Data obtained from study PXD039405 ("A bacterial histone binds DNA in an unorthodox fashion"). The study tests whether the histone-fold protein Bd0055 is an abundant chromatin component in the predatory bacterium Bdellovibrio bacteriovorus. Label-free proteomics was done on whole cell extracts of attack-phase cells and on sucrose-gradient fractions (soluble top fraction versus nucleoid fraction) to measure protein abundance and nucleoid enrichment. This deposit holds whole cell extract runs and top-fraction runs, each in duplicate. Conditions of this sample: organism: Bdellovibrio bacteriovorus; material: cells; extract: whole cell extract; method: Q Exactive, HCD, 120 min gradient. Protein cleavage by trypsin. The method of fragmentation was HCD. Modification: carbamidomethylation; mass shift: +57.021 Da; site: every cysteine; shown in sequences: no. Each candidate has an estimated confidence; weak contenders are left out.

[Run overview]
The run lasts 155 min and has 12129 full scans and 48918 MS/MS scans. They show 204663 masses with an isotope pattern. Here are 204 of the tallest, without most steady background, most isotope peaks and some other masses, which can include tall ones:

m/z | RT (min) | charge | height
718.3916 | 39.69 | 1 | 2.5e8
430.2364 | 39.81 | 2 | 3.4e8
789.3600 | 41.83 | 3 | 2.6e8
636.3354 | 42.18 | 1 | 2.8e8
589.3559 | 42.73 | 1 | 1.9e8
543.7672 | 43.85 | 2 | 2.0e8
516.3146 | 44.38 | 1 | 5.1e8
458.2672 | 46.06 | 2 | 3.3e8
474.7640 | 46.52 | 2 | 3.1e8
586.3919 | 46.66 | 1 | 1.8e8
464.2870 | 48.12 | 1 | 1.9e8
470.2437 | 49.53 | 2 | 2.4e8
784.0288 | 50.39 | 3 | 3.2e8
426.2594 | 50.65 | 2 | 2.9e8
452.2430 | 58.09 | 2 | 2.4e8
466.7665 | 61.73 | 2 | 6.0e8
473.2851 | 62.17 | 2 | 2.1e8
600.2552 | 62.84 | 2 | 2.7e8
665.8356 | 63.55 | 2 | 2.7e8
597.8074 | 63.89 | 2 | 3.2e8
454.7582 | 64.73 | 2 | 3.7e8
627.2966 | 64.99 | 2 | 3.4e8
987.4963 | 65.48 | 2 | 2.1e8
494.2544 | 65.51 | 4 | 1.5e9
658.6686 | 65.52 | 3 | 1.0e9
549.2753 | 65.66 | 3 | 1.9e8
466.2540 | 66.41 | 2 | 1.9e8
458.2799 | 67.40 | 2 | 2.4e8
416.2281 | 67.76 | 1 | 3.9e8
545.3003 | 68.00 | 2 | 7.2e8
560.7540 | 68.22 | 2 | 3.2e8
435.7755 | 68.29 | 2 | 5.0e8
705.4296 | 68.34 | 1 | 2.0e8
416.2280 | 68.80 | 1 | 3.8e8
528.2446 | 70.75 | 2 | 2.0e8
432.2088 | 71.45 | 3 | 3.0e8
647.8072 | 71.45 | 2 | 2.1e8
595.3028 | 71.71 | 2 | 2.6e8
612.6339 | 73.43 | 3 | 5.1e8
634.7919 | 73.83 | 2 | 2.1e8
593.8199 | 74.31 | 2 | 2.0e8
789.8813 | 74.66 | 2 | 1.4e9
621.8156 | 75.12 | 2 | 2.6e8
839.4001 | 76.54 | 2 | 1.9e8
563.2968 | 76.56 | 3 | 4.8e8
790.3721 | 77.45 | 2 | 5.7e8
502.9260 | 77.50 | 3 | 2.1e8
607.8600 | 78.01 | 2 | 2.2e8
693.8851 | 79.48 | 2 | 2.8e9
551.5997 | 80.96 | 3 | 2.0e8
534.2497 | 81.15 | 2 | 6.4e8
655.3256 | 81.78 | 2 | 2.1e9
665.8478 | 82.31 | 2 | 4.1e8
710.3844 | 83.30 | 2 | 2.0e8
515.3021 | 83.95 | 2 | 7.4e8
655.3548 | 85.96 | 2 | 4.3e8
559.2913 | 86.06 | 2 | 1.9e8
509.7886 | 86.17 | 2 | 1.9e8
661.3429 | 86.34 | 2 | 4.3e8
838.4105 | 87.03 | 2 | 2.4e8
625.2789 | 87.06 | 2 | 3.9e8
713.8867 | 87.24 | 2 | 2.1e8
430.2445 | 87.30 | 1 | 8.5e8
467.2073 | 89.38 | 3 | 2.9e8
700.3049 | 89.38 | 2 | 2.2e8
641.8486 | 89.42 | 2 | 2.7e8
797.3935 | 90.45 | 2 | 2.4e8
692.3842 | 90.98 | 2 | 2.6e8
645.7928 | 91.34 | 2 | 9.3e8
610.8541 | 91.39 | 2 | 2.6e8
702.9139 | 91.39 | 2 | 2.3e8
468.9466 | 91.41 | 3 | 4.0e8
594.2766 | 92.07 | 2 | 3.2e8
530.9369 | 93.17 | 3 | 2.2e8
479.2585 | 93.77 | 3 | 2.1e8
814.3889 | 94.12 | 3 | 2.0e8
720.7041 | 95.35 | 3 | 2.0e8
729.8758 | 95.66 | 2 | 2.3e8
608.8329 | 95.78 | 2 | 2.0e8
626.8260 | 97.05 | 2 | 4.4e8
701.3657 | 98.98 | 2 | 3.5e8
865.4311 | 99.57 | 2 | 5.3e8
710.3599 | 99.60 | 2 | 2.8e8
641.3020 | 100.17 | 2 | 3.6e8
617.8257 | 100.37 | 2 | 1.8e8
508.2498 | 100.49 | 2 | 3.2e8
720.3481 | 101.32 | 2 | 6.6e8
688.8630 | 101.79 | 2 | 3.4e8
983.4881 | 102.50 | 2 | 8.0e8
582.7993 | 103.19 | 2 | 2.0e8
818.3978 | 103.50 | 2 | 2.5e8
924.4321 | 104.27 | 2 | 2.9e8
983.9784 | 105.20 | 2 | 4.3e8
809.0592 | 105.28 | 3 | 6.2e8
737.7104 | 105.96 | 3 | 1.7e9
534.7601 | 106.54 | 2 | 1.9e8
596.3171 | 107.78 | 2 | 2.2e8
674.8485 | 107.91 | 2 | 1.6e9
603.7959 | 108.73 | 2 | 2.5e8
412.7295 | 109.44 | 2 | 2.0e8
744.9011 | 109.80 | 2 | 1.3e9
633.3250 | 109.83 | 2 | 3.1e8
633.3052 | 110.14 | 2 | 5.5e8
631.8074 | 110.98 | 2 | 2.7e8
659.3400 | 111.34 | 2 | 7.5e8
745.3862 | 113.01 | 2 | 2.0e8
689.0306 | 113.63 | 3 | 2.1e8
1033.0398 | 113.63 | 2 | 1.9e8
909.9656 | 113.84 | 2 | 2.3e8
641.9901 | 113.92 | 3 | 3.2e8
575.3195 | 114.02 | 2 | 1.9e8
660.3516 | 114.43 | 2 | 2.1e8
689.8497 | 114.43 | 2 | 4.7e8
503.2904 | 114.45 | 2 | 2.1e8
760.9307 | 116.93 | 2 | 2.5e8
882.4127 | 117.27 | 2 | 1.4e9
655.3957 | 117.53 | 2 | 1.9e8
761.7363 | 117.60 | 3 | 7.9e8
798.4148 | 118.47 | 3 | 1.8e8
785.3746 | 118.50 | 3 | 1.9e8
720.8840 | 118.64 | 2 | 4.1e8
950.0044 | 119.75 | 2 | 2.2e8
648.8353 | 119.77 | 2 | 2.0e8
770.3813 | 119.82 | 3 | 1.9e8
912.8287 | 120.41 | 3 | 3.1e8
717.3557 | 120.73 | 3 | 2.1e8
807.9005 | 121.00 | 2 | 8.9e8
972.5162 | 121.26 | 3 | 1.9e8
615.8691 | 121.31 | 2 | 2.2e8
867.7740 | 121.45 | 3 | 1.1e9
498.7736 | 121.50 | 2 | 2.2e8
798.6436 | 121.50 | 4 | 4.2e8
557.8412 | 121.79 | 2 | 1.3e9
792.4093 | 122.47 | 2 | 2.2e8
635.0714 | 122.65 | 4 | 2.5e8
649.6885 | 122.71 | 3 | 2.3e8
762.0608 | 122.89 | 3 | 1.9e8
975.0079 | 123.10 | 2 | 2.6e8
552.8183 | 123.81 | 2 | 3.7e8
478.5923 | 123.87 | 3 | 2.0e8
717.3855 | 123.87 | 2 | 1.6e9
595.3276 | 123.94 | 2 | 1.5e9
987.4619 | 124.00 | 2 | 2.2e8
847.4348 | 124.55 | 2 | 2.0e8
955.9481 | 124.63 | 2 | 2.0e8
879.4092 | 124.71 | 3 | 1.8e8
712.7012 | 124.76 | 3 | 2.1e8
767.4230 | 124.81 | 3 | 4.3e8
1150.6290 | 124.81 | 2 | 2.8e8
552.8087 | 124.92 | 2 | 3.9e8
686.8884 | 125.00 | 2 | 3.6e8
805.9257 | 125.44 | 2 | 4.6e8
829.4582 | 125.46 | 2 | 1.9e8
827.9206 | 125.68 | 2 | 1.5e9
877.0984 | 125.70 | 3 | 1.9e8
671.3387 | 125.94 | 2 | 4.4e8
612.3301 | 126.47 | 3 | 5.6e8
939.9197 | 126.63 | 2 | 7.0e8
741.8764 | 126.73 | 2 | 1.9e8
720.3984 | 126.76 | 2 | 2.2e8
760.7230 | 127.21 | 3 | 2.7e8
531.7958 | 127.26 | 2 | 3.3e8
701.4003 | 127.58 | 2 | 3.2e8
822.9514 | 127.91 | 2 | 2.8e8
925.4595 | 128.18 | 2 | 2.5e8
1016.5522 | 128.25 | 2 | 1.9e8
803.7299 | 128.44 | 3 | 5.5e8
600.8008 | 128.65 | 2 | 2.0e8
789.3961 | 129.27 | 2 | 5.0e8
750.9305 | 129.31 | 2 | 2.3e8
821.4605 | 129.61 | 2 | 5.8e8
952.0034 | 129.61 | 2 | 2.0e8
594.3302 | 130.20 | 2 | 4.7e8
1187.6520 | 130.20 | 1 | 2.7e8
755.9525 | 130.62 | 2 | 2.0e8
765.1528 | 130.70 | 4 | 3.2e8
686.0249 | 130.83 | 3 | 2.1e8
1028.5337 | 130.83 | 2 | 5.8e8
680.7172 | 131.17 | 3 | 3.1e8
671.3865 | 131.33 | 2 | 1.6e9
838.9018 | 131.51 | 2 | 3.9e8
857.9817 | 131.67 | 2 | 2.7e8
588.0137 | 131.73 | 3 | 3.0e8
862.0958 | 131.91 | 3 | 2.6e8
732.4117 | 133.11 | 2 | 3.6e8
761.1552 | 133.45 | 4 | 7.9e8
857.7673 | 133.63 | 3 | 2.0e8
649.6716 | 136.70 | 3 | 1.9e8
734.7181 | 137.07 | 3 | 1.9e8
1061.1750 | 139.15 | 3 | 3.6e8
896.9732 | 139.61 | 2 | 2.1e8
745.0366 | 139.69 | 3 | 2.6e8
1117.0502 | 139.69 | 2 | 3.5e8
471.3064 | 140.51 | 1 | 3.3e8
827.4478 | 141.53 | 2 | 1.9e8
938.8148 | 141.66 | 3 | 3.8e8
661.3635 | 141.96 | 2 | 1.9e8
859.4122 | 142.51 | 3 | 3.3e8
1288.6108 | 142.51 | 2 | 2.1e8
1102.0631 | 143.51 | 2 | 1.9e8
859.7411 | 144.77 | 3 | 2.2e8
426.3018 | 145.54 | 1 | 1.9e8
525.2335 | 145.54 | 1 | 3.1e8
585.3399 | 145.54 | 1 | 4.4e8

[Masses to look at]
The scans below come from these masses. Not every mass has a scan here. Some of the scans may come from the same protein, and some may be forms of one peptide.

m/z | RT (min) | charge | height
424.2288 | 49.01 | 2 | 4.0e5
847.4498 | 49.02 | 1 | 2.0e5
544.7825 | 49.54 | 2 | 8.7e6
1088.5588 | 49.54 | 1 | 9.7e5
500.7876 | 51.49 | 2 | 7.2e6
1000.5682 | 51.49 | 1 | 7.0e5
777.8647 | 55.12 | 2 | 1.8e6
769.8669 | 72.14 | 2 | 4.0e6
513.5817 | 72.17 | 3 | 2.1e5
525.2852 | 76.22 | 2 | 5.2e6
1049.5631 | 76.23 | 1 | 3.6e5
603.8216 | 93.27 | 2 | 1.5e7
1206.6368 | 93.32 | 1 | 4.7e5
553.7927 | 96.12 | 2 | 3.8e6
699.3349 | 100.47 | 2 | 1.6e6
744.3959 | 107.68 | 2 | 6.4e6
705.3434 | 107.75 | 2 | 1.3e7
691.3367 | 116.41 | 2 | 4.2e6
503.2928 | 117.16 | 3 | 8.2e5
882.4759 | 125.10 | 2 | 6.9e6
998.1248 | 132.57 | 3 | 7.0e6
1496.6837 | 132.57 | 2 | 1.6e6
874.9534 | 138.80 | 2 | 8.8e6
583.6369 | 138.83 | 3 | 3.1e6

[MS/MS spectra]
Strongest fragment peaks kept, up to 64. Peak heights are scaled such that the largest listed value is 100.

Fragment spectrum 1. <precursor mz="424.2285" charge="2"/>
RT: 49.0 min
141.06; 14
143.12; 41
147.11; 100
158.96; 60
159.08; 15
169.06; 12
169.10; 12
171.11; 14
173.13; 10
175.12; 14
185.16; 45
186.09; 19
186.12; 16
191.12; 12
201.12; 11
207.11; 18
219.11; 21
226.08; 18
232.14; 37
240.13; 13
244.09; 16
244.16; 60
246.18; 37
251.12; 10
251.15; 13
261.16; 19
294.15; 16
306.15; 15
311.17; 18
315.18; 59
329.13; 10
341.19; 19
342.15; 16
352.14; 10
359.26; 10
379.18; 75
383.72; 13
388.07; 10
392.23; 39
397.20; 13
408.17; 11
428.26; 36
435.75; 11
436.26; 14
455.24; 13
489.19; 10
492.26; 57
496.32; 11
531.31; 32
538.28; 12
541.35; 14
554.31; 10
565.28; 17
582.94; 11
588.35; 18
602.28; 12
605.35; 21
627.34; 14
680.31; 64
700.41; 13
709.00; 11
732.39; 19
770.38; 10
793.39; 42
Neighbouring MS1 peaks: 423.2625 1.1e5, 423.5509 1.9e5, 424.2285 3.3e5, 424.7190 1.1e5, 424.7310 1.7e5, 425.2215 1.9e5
Sequence: M[+15.9949]GFHIVK - probable, 90%
Source protein: Survival protein SurA (surA, Q6MRQ7)
Matched peaks: y1 (147.11) | precursor-CH4SO++ (392.23) | y2 (246.18) | b2-CH4SO (141.06) | y6 (700.41) | b5 (602.28) | y4 (496.32) | y3 (359.26) | b4 (489.19)

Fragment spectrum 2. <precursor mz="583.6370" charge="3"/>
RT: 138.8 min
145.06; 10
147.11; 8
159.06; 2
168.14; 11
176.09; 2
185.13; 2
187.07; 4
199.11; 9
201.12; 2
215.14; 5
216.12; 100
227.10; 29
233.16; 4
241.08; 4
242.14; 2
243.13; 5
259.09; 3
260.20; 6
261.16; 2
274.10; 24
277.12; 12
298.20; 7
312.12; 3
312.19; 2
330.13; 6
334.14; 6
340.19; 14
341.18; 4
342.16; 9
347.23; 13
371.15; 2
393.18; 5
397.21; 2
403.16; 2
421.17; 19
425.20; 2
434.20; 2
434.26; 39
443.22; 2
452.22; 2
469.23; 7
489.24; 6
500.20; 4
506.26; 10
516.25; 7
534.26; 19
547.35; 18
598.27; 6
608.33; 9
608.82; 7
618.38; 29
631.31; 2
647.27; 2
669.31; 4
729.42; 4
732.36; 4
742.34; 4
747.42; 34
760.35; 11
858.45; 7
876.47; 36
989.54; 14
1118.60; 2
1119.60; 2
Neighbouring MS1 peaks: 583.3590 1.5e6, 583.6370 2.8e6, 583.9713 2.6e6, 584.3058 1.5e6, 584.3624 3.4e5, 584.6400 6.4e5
Sequence: SGEFLPEIEEAISSLK - secure, 99%
Source protein: Survival protein SurA (surA, Q6MRQ7)
Matched peaks: y4 (434.26) | y8 (876.47) | y7 (747.42) | int. PE (227.10) | y6 (618.38) | b3 (274.10) | b4 (421.17) | b5 (534.26) | y5 (547.35) | y9 (989.54) | int. LPE (340.19) | y3 (347.23) | int. EF (277.12) | b7 (760.35) | a5 (506.26) | b2 (145.06) | int. PE-CO (199.11) | y11++ (608.33) | y1 (147.11) | y8-H2O (858.45) | int. PEIE (469.23) | b5-H2O (516.25) | y2 (260.20) | int. EEA (330.13) | int. GEF (334.14) | int. PEIEE (598.27) | int. EI (243.13) | int. EI-CO (215.14) | a4 (393.18) | b7-H2O (742.34) | int. PEIEEA (669.31) | int. FL-CO (233.16) | a7 (732.36) | int. GE (187.07) | int. EE-H2O (241.08) | y7-H2O (729.42) | int. EEA-H2O (312.12) | int. EE (259.09) | b6 (631.31) | int. FL (261.16) | b4-H2O (403.16) | int. IS (201.12) | int. AI (185.13) | y10 13C (1119.60) | y10 (1118.60)

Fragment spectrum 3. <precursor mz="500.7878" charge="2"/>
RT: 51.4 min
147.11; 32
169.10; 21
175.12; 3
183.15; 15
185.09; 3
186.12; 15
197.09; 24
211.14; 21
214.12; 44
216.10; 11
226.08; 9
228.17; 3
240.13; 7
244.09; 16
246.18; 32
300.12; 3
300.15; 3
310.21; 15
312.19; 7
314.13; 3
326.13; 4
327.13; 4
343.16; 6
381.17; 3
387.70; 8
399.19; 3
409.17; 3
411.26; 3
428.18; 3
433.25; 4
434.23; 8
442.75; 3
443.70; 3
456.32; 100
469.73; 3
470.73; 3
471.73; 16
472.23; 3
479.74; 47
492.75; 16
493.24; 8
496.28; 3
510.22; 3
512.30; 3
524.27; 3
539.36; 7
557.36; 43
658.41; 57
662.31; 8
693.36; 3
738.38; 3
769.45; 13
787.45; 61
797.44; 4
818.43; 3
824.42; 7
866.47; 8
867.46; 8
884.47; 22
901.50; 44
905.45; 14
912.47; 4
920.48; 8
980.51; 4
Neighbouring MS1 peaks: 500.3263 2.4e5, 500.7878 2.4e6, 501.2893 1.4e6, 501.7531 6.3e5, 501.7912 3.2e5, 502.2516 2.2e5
Sequence: VNETTPIVK - secure, 99%
Source protein: Survival protein SurA (surA, Q6MRQ7)
Matched peaks: y4 (456.32) | y7 (787.45) | y6 (658.41) | b2 (214.12) | y8 (901.50) | y5 (557.36) | y1 (147.11) | y2 (246.18) | b2-NH3 (197.09) | y8-NH3 (884.47) | int. PI (211.14) | int. NE (244.09) | int. PIV (310.21) | int. PI-CO (183.15) | a2 (186.12) | y7-H2O (769.45) | int. NE-CO (216.10) | int. NE-H2O (226.08) | int. TPI (312.19) | b3 (343.16) | b3-NH3 (326.13) | int. TTP (300.15) | y2-H2O (228.17) | int. TPIV (411.26)

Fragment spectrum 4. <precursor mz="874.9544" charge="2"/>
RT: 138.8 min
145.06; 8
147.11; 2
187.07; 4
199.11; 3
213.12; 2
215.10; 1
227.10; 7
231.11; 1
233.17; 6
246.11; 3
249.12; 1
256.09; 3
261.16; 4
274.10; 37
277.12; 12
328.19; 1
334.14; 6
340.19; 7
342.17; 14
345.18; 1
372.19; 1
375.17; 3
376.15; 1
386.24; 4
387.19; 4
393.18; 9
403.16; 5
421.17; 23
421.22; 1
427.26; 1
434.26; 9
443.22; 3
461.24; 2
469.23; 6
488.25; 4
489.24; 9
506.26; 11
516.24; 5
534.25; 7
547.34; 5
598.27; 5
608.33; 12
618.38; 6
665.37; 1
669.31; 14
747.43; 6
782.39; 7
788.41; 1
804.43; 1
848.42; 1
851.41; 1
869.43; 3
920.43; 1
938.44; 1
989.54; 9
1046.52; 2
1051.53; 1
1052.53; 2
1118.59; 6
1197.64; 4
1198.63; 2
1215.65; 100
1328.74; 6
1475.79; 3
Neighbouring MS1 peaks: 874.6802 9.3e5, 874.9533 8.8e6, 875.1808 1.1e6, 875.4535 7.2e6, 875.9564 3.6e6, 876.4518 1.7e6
The same neutral mass as scan 2, at another charge and at about the same time. Shared peaks include scan 2's y1, y4, y5, y6, y7, y9, y10 and y11++.
Sequence: SGEFLPEIEEAISSLK - secure, 99%
Source protein: Survival protein SurA (surA, Q6MRQ7)
Matched peaks: y11 (1215.65) | b3 (274.10) | b4 (421.17) | int. PEIEEA (669.31) | int. EF (277.12) | y11++ (608.33) | a5 (506.26) | a4 (393.18) | y9 (989.54) | y4 (434.26) | b2 (145.06) | b5 (534.25) | int. PE (227.10) | int. LPE (340.19) | y12 (1328.74) | int. PEIE (469.23) | y7 (747.43) | int. GEF (334.14) | y6 (618.38) | int. FL-CO (233.17) | y10 (1118.59) | b5-H2O (516.24) | b4-H2O (403.16) | y5 (547.34) | int. PEIEE (598.27) | y11-H2O (1197.64) | int. FL (261.16) | int. GE (187.07) | b3-H2O (256.09) | int. PE-CO (199.11) | y13 (1475.79) | int. IEEA (443.22) | a3 (246.11) | y11-NH3 (1198.63) | y1 (147.11) | int. EF-CO (249.12)

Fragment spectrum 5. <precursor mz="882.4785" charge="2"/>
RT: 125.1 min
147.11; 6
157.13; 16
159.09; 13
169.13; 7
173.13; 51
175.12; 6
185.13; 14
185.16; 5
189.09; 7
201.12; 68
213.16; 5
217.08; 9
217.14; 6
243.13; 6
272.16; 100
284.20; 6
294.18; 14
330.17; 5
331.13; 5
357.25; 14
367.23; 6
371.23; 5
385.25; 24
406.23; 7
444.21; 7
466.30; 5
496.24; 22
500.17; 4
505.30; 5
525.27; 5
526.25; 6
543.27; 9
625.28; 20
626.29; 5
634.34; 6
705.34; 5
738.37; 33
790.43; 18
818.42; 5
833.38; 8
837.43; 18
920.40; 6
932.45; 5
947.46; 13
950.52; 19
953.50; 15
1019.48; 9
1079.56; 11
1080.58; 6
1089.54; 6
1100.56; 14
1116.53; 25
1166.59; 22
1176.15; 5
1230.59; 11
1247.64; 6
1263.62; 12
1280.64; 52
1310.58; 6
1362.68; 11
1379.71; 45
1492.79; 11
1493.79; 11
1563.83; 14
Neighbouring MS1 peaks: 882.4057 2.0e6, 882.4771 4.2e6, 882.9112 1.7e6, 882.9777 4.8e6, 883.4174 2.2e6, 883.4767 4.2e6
Sequence: TVAIVNSELVLESDFK - secure, 99%
Source protein: Survival protein SurA (surA, Q6MRQ7)
Matched peaks: b3 (272.16) | b2 (201.12) | y11 (1280.64) | a2 (173.13) | y12 (1379.71) | y6 (738.37) | b4 (385.25) | y10 (1166.59) | y4 (496.24) | y5 (625.28) | y8 (950.52) | y7 (837.43) | int. AI-CO (157.13) | y2 (294.18) | y14 (1563.83) | int. AI (185.13) | a4 (357.25) | y11-NH3 (1263.62) | y9 (1079.56) | y13 13C (1493.79) | y12-NH3 (1362.68) | y13 (1492.79) | int. SE (217.08) | int. NSEL (444.21) | int. SE-CO (189.09) | int. EL (243.13) | b4-H2O (367.23) | y1 (147.11) | int. VAI (284.20) | b5-H2O (466.30) | int. IV-CO (185.16) | int. IV (213.16) | int. SEL (330.17) | int. NSE (331.13)

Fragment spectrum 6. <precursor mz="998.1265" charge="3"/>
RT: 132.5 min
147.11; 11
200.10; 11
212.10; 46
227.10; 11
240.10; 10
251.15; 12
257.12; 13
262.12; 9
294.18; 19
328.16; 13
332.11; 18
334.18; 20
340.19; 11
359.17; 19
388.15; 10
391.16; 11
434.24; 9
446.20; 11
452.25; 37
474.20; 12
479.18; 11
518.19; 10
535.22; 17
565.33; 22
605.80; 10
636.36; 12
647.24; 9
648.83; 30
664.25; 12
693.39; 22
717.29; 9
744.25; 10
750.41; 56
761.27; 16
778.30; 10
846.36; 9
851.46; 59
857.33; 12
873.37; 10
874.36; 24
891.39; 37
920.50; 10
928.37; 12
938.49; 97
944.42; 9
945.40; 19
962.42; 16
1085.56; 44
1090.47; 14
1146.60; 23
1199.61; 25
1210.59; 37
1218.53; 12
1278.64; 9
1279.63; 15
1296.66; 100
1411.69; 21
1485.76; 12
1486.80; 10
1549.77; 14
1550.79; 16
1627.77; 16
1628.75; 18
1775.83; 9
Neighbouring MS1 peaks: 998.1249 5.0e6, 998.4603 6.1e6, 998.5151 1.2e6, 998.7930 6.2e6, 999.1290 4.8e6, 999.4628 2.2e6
Sequence: SGENFENLAQQFSEDPNFSTGGALGTFK - secure, 99%
Source protein: Survival protein SurA (surA, Q6MRQ7)
Matched peaks: y13 (1296.66) | y10 (938.49) | y9 (851.46) | y8 (750.41) | int. PN (212.10) | y11 (1085.56) | y4 (452.25) | b8 (891.39) | y13++ (648.83) | y12 (1199.61) | b8-NH3 (874.36) | y7 (693.39) | y5 (565.33) | y14 (1411.69) | b9-NH3 (945.40) | int. PNF (359.17) | y2 (294.18) | int. SED (332.11) | b5 (535.22) | b7-NH3 (761.27) | b9 (962.42) | y13-NH3 (1279.63) | b10 (1090.47) | int. AQQ (328.16) | int. QQ (257.12) | int. DPNF (474.20) | b11 (1218.53) | b6 (664.25) | int. FSED (479.18) | y1 (147.11) | int. AQ (200.10) | int. ENF (391.16) | b8-H2O (873.37) | b4 (388.15) | b7 (778.30) | b5-NH3 (518.19) | int. NF (262.12) | y4-H2O (434.24) | y13-H2O (1278.64)

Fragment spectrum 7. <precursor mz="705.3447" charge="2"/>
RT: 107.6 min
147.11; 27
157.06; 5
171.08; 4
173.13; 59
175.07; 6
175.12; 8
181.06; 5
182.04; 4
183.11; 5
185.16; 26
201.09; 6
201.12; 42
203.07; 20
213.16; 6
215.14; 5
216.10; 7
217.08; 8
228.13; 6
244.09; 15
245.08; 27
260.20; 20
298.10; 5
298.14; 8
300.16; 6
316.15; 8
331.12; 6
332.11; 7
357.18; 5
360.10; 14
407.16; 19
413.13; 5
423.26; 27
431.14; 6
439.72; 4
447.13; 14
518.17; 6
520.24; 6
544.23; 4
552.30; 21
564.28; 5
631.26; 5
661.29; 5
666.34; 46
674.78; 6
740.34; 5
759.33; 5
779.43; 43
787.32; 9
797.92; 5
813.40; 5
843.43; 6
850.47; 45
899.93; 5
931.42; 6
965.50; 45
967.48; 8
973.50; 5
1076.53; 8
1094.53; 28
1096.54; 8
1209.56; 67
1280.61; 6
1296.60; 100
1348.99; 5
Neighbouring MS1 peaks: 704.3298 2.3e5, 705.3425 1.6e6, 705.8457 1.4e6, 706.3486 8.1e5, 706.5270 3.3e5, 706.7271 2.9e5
Sequence: ISDEDALNEYLK - secure, 99%
Source protein: Survival protein SurA (surA, Q6MRQ7)
Matched peaks: y11 (1296.60) | y10 (1209.56) | a2 (173.13) | y5 (666.34) | y8 (965.50) | y7 (850.47) | y6 (779.43) | b2 (201.12) | y9 (1094.53) | y3 (423.26) | y1 (147.11) | int. DE (245.08) | y4 (552.30) | y2 (260.20) | int. SD (203.07) | int. NEY (407.16) | int. NE (244.09) | int. DED (360.10) | int. SDED (447.13) | int. DE-CO (217.08) | y9-H2O (1076.53) | b3-H2O (298.14) | b3 (316.15) | int. NE-CO (216.10) | int. SDE (332.11) | int. DAL (300.16) | int. DEDA (431.14) | int. SD-CO (175.07) | int. LNEY (520.24) | int. LN (228.13) | b2-H2O (183.11) | b6 (631.26) | int. LNE (357.18)

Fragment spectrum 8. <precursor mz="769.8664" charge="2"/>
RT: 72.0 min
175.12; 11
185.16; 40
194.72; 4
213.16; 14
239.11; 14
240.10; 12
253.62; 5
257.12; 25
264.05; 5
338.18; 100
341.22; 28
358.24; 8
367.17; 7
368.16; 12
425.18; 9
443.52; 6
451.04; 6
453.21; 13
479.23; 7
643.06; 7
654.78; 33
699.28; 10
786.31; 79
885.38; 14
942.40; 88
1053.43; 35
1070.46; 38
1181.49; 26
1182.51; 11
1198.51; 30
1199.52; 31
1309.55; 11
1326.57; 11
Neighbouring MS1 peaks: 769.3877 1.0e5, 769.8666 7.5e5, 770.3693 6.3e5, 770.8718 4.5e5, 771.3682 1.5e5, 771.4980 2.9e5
Sequence: VIQQQGVSMDDYR - secure, 99%
Source protein: Survival protein SurA (surA, Q6MRQ7)
Matched peaks: y2 (338.18) | y8 (942.40) | y6 (786.31) | a2 (185.16) | y9 (1070.46) | y9-NH3 (1053.43) | y11-H2O++ (654.78) | y10 (1198.51) | b3 (341.22) | y10-NH3 (1181.49) | int. QQ (257.12) | b2 (213.16) | y7 (885.38) | y3 (453.21) | y1 (175.12) | y11-NH3 (1309.55) | y11 (1326.57) | y5 (699.28)

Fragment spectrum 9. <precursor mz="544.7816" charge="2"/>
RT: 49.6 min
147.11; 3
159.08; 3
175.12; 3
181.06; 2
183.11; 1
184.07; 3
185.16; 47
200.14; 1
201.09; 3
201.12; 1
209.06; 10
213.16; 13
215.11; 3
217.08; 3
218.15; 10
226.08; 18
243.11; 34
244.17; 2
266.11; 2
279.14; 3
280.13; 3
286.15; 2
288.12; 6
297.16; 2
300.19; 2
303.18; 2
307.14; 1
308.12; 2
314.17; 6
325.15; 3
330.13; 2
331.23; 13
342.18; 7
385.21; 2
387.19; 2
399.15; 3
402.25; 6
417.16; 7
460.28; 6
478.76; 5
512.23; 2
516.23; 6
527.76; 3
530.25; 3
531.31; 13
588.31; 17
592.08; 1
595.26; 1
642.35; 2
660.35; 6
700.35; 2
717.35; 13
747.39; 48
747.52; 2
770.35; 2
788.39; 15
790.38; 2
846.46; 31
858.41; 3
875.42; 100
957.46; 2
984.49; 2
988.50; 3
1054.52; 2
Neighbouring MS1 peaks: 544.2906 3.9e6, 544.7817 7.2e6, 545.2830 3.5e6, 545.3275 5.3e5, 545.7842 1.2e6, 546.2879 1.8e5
Sequence: NQVSEAELAK - secure, 99%
Source protein: Survival protein SurA (surA, Q6MRQ7)
Matched peaks: y7 (747.39) | b2 (243.11) | y8 (846.46) | b2-NH3 (226.08) | y3 (331.23) | y5 (531.31) | y2 (218.15) | int. SEAE (417.16) | b3 (342.18) | y4 (460.28) | y6 (660.35) | int. AEL (314.17) | int. SEA (288.12) | y9-H2O++ (478.76) | y1 (147.11) | b3-NH3 (325.15) | a2 (215.11) | int. VSEA (387.19) | int. EAE (330.13) | y6-H2O (642.35) | y2-H2O (200.14) | y2-NH3 (201.12)

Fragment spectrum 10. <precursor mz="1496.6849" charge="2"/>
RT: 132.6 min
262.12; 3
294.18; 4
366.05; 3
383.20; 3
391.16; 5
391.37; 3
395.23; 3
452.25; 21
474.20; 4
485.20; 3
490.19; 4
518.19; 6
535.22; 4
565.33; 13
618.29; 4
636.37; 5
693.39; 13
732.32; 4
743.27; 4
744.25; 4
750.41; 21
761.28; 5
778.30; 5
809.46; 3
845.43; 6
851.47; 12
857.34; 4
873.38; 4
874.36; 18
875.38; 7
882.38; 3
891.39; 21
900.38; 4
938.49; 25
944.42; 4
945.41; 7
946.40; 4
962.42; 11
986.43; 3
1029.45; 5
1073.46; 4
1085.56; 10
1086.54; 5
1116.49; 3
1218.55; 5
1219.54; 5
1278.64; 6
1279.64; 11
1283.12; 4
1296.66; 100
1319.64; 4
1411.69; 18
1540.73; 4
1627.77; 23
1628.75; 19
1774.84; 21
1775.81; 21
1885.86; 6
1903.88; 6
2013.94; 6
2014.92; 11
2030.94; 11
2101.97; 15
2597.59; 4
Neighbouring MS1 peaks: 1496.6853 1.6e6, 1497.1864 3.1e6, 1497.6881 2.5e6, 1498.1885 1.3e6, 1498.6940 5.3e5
The same neutral mass as scan 6, at another charge and at about the same time. The peaks in common include that scan's y5, y7, y8, y9, y10, y11, y13 and y14.
Sequence: SGENFENLAQQFSEDPNFSTGGALGTFK - secure, 99%
Source protein: Survival protein SurA (surA, Q6MRQ7)
Matched peaks: y13 (1296.66) | y10 (938.49) | y16 (1627.77) | y4 (452.25) | b8 (891.39) | y8 (750.41) | y17 (1774.84) | y14 (1411.69) | b8-NH3 (874.36) | y20 (2101.97) | y5 (565.33) | y7 (693.39) | y9 (851.47) | y13-NH3 (1279.64) | b9 (962.42) | y19 (2030.94) | y19-NH3 13C (2014.92) | y11 (1085.56) | b9-NH3 (945.41) | y19-NH3 (2013.94) | y13-H2O (1278.64) | y18-NH3 (1885.86) | b5-NH3 (518.19) | b7 (778.30) | b11 (1218.55) | y6 (636.37) | int. ENF (391.16) | b7-NH3 (761.28) | b8-H2O (873.38) | b9-H2O (944.42) | y2 (294.18) | b10-NH3 (1073.46) | y15 (1540.73) | int. DPNF (474.20) | b5 (535.22) | y3 (395.23) | int. NF (262.12)

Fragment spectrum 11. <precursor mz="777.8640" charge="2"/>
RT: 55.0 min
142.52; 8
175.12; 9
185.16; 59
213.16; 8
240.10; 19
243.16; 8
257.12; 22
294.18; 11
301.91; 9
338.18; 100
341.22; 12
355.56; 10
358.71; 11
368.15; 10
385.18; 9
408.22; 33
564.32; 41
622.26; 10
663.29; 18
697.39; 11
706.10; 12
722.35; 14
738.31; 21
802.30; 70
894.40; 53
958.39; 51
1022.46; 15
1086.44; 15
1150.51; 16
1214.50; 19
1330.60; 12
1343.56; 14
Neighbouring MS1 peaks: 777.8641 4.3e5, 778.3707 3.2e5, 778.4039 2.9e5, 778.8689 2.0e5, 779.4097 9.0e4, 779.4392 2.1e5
Relative to scan 8, this peptide measures about 16.00 Da heavier. The peaks in common include scan 8's b2, b3, y1 and y2. Moved by the same mass: that scan's y6 to 802.30, y8 to 958.39, y9 to 1086.44, y10 to 1214.50.
Sequence: VIQQQGVSM[+15.9949]DDYR - secure, 99%
Source protein: Survival protein SurA (surA, Q6MRQ7)
Matched peaks: y2 (338.18) | y6 (802.30) | a2 (185.16) | y8-CH4SO (894.40) | y8 (958.39) | int. QQ (257.12) | y10 (1214.50) | y10-CH4SO (1150.51) | y9 (1086.44) | b3 (341.22) | int. QQQ (385.18) | y1 (175.12) | b2 (213.16)

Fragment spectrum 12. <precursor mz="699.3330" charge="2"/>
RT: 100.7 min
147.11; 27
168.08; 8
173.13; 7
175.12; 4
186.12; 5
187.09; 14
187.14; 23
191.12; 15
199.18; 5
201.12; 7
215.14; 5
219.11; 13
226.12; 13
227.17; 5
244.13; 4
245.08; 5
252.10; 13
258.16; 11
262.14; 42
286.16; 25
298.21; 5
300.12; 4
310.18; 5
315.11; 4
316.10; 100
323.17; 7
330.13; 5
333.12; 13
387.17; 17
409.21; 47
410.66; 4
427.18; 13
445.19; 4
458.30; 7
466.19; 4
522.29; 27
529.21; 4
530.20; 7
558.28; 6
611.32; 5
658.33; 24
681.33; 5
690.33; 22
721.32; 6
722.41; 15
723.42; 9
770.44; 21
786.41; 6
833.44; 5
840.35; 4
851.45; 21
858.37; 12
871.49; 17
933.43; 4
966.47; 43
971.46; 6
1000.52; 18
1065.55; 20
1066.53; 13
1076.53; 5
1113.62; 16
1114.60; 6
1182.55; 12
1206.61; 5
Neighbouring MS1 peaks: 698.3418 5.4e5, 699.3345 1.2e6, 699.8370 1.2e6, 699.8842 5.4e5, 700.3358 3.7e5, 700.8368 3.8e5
Sequence: QGM[+15.9949]VDESLLFDK - secure, 99%
Source protein: Survival protein SurA (surA, Q6MRQ7)
Matched peaks: b3-NH3 (316.10) | y3 (409.21) | y8 (966.47) | y2 (262.14) | y4 (522.29) | y1 (147.11) | precursor-H2O++ (690.33) | y7 (851.45) | y9 (1065.55) | y6 (722.41) | b3 (333.12) | b8-H2O (858.37) | b2-H2O (168.08) | int. SL-CO (173.13) | b5-NH3 (530.20) | int. SL (201.12) | b9-H2O (971.46) | int. DE (245.08) | int. LL (227.17) | y7-H2O (833.44) | int. LL-CO (199.18) | b3-H2O (315.11) | b5-H2O (529.21) | y2-H2O (244.13) | int. DESL (445.19)

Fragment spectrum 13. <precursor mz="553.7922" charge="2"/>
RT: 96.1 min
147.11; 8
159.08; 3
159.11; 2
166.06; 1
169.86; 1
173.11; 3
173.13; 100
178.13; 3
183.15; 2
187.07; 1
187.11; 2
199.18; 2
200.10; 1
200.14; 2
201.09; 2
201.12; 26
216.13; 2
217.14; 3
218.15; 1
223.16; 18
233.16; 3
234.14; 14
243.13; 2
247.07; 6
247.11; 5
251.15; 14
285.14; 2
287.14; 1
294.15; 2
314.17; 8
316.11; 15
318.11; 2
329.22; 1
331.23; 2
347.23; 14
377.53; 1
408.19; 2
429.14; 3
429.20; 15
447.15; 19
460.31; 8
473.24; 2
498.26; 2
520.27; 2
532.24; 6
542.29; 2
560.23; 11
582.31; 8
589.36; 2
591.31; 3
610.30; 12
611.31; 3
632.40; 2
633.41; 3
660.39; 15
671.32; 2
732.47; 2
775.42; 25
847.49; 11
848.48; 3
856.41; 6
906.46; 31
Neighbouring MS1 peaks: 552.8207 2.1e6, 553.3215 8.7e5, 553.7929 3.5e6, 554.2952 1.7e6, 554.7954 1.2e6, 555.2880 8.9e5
Sequence: SLMDAEIISK - secure, 99%
Source protein: Survival protein SurA (surA, Q6MRQ7)
Matched peaks: a2 (173.13) | y8 (906.46) | b2 (201.12) | y7 (775.42) | int. MDAE (447.15) | y6 (660.39) | int. DAE (316.11) | int. DAEI (429.20) | y2 (234.14) | y3 (347.23) | y4 (460.31) | int. AEI (314.17) | y1 (147.11) | int. MD (247.07) | int. DA-CO (159.08) | y5 (589.36) | int. AE (201.09) | int. EI (243.13) | y2-H2O (216.13) | int. MDA (318.11) | y3-H2O (329.22) | int. DA (187.07)

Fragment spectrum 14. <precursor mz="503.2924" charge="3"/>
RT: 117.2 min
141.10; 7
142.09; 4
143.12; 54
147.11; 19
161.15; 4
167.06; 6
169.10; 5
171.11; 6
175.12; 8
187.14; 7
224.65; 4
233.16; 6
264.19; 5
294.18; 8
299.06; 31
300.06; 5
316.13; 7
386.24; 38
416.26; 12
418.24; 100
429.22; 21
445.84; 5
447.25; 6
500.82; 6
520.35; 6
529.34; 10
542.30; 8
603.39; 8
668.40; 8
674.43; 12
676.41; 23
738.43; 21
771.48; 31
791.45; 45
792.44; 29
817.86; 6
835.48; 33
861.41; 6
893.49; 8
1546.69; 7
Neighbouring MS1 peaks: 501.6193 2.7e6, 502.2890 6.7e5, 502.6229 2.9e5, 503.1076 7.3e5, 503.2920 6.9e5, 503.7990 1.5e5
Sequence: no reliable match

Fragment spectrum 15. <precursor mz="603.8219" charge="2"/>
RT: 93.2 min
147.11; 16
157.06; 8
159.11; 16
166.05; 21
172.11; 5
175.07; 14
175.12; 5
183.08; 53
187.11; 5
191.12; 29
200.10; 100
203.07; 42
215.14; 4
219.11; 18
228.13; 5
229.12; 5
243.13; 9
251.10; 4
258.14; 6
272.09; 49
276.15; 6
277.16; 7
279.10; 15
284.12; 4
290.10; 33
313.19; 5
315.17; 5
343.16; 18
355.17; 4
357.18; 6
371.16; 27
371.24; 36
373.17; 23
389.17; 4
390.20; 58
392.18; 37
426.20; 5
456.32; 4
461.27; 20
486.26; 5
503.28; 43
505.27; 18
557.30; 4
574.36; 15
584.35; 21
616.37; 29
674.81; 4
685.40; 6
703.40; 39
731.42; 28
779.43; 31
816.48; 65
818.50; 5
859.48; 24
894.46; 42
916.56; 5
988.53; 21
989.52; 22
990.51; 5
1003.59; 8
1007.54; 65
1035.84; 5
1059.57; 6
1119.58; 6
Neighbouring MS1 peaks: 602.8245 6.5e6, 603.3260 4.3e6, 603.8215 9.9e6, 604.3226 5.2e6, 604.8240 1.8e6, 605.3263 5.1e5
Sequence: AQLDYLINEK - secure, 99%
Source protein: Survival protein SurA (surA, Q6MRQ7)
Matched peaks: b2 (200.10) | y8 (1007.54) | y3 (390.20) | b2-NH3 (183.08) | y4 (503.28) | y7 (894.46) | int. LDY (392.18) | y6 (779.43) | y5 (616.37) | y3-NH3 (373.17) | y8-H2O (989.52) | y1 (147.11) | int. DY (279.10) | int. YL (277.16) | y2 (276.15) | int. QLD (357.18) | y2-H2O (258.14) | int. IN (228.13) | y4-NH3 (486.26) | y8-NH3 (990.51) | int. LD (229.12) | a2 (172.11) | b3 (313.19) | int. DY-CO (251.10)

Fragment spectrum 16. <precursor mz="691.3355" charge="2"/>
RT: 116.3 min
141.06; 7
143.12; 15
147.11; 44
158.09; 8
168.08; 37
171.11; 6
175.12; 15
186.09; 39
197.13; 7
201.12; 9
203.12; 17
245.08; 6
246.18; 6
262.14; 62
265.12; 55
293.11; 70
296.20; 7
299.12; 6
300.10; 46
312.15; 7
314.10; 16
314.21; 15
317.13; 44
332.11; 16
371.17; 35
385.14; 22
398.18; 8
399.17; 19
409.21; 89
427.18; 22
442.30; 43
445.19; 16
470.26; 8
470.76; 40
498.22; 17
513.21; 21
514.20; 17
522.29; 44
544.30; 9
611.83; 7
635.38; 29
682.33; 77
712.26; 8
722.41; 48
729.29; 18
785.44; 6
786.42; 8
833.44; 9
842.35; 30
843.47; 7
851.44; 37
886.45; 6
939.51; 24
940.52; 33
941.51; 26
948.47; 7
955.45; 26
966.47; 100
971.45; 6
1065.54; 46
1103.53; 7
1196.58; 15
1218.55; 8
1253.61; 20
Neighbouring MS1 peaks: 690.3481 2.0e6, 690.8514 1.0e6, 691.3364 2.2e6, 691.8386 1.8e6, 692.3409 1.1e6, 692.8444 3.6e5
Against scan 12, this peptide measures about 15.99 Da lighter. Shared peaks include scan 12's y1, y2, y3, y4, y6, y7, y8 and y9. Shifted by that mass: that scan's b3 to 317.13.
Sequence: QGMVDESLLFDK - secure, 99%
Source protein: Survival protein SurA (surA, Q6MRQ7)
Matched peaks: y8 (966.47) | y3 (409.21) | precursor-H2O++ (682.33) | y2 (262.14) | y6 (722.41) | b3-NH3 (300.10) | y9 (1065.54) | b3 (317.13) | y4 (522.29) | y1 (147.11) | b2 (186.09) | y7 (851.44) | b2-H2O (168.08) | y5 (635.38) | b9-H2O (955.45) | b5-H2O (513.21) | y11 (1253.61) | b4-NH3 (399.17) | b7-H2O (729.29) | int. DES (332.11) | int. DES-H2O (314.10) | int. DESL (445.19) | y10 (1196.58) | int. SLL (314.21) | int. SL (201.12) | y7-H2O (833.44) | a2 (158.09) | b4-H2O (398.18) | y8-H2O (948.47) | int. SLL-H2O (296.20) | b3-H2O (299.12) | int. DE (245.08)

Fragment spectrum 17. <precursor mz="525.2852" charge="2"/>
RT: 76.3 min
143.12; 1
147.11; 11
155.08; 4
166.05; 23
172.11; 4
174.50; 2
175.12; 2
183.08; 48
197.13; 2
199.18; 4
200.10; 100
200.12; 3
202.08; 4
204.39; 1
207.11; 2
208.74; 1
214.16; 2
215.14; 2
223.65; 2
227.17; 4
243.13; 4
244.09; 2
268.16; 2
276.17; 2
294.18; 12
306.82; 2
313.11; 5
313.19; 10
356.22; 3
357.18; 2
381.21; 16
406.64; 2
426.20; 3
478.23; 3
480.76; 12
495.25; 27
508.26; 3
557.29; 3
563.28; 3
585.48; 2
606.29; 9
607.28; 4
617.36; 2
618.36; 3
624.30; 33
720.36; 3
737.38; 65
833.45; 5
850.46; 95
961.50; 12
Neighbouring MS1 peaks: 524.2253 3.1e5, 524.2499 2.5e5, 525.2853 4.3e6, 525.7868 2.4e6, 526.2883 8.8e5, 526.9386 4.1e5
Sequence: AQLLENSFK - secure, 99%
Source protein: Survival protein SurA (surA, Q6MRQ7)
Matched peaks: b2 (200.10) | y7 (850.46) | y6 (737.38) | b2-NH3 (183.08) | y5 (624.30) | y4 (495.25) | y3 (381.21) | y8-H2O++ (480.76) | y8-NH3 (961.50) | y2 (294.18) | y1 (147.11) | b3 (313.19) | y5-H2O (606.29) | int. LE (243.13) | int. LL-CO (199.18) | int. NS (202.08) | a2 (172.11) | y5-NH3 (607.28) | int. LL (227.17) | y4-NH3 (478.23) | int. LLE (356.22) | int. LEN (357.18) | int. EN (244.09) | y2-H2O (276.17) | int. LE-CO (215.14)

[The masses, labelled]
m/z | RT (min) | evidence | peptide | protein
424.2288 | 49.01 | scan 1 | M[+15.9949]GFHIVK | surA
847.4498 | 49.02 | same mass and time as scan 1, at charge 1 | M[+15.9949]GFHIVK | surA
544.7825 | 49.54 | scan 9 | NQVSEAELAK | surA
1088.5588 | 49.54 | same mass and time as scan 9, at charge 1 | NQVSEAELAK | surA
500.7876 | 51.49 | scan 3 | VNETTPIVK | surA
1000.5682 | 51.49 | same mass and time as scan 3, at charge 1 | VNETTPIVK | surA
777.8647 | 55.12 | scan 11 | VIQQQGVSM[+15.9949]DDYR | surA
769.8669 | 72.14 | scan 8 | VIQQQGVSMDDYR | surA
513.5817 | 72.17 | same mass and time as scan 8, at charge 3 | VIQQQGVSMDDYR | surA
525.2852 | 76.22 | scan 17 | AQLLENSFK | surA
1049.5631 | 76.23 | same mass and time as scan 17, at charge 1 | AQLLENSFK | surA
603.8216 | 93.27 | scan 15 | AQLDYLINEK | surA
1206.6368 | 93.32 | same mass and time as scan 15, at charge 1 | AQLDYLINEK | surA
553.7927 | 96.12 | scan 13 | SLMDAEIISK | surA
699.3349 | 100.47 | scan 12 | QGM[+15.9949]VDESLLFDK | surA
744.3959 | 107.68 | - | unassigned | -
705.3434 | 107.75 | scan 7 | ISDEDALNEYLK | surA
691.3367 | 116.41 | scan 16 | QGMVDESLLFDK | surA
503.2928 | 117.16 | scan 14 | unassigned | -
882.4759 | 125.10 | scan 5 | TVAIVNSELVLESDFK | surA
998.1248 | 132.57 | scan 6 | SGENFENLAQQFSEDPNFSTGGALGTFK | surA
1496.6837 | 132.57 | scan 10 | SGENFENLAQQFSEDPNFSTGGALGTFK | surA
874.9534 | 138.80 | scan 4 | SGEFLPEIEEAISSLK | surA
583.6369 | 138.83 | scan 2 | SGEFLPEIEEAISSLK | surA

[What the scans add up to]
- Scans 1, 2, 3, 4, 5, 6, 7, 8, 9, 10, 11, 12, 13, 15, 16 and 17: 12 peptides of Survival protein SurA (surA, Q6MRQ7). These scans cover residues 15-30, 39-50, 61-70, 99-121, 132-141, 144-155, 197-249, 252-258 and 279-287 of its 307 residues.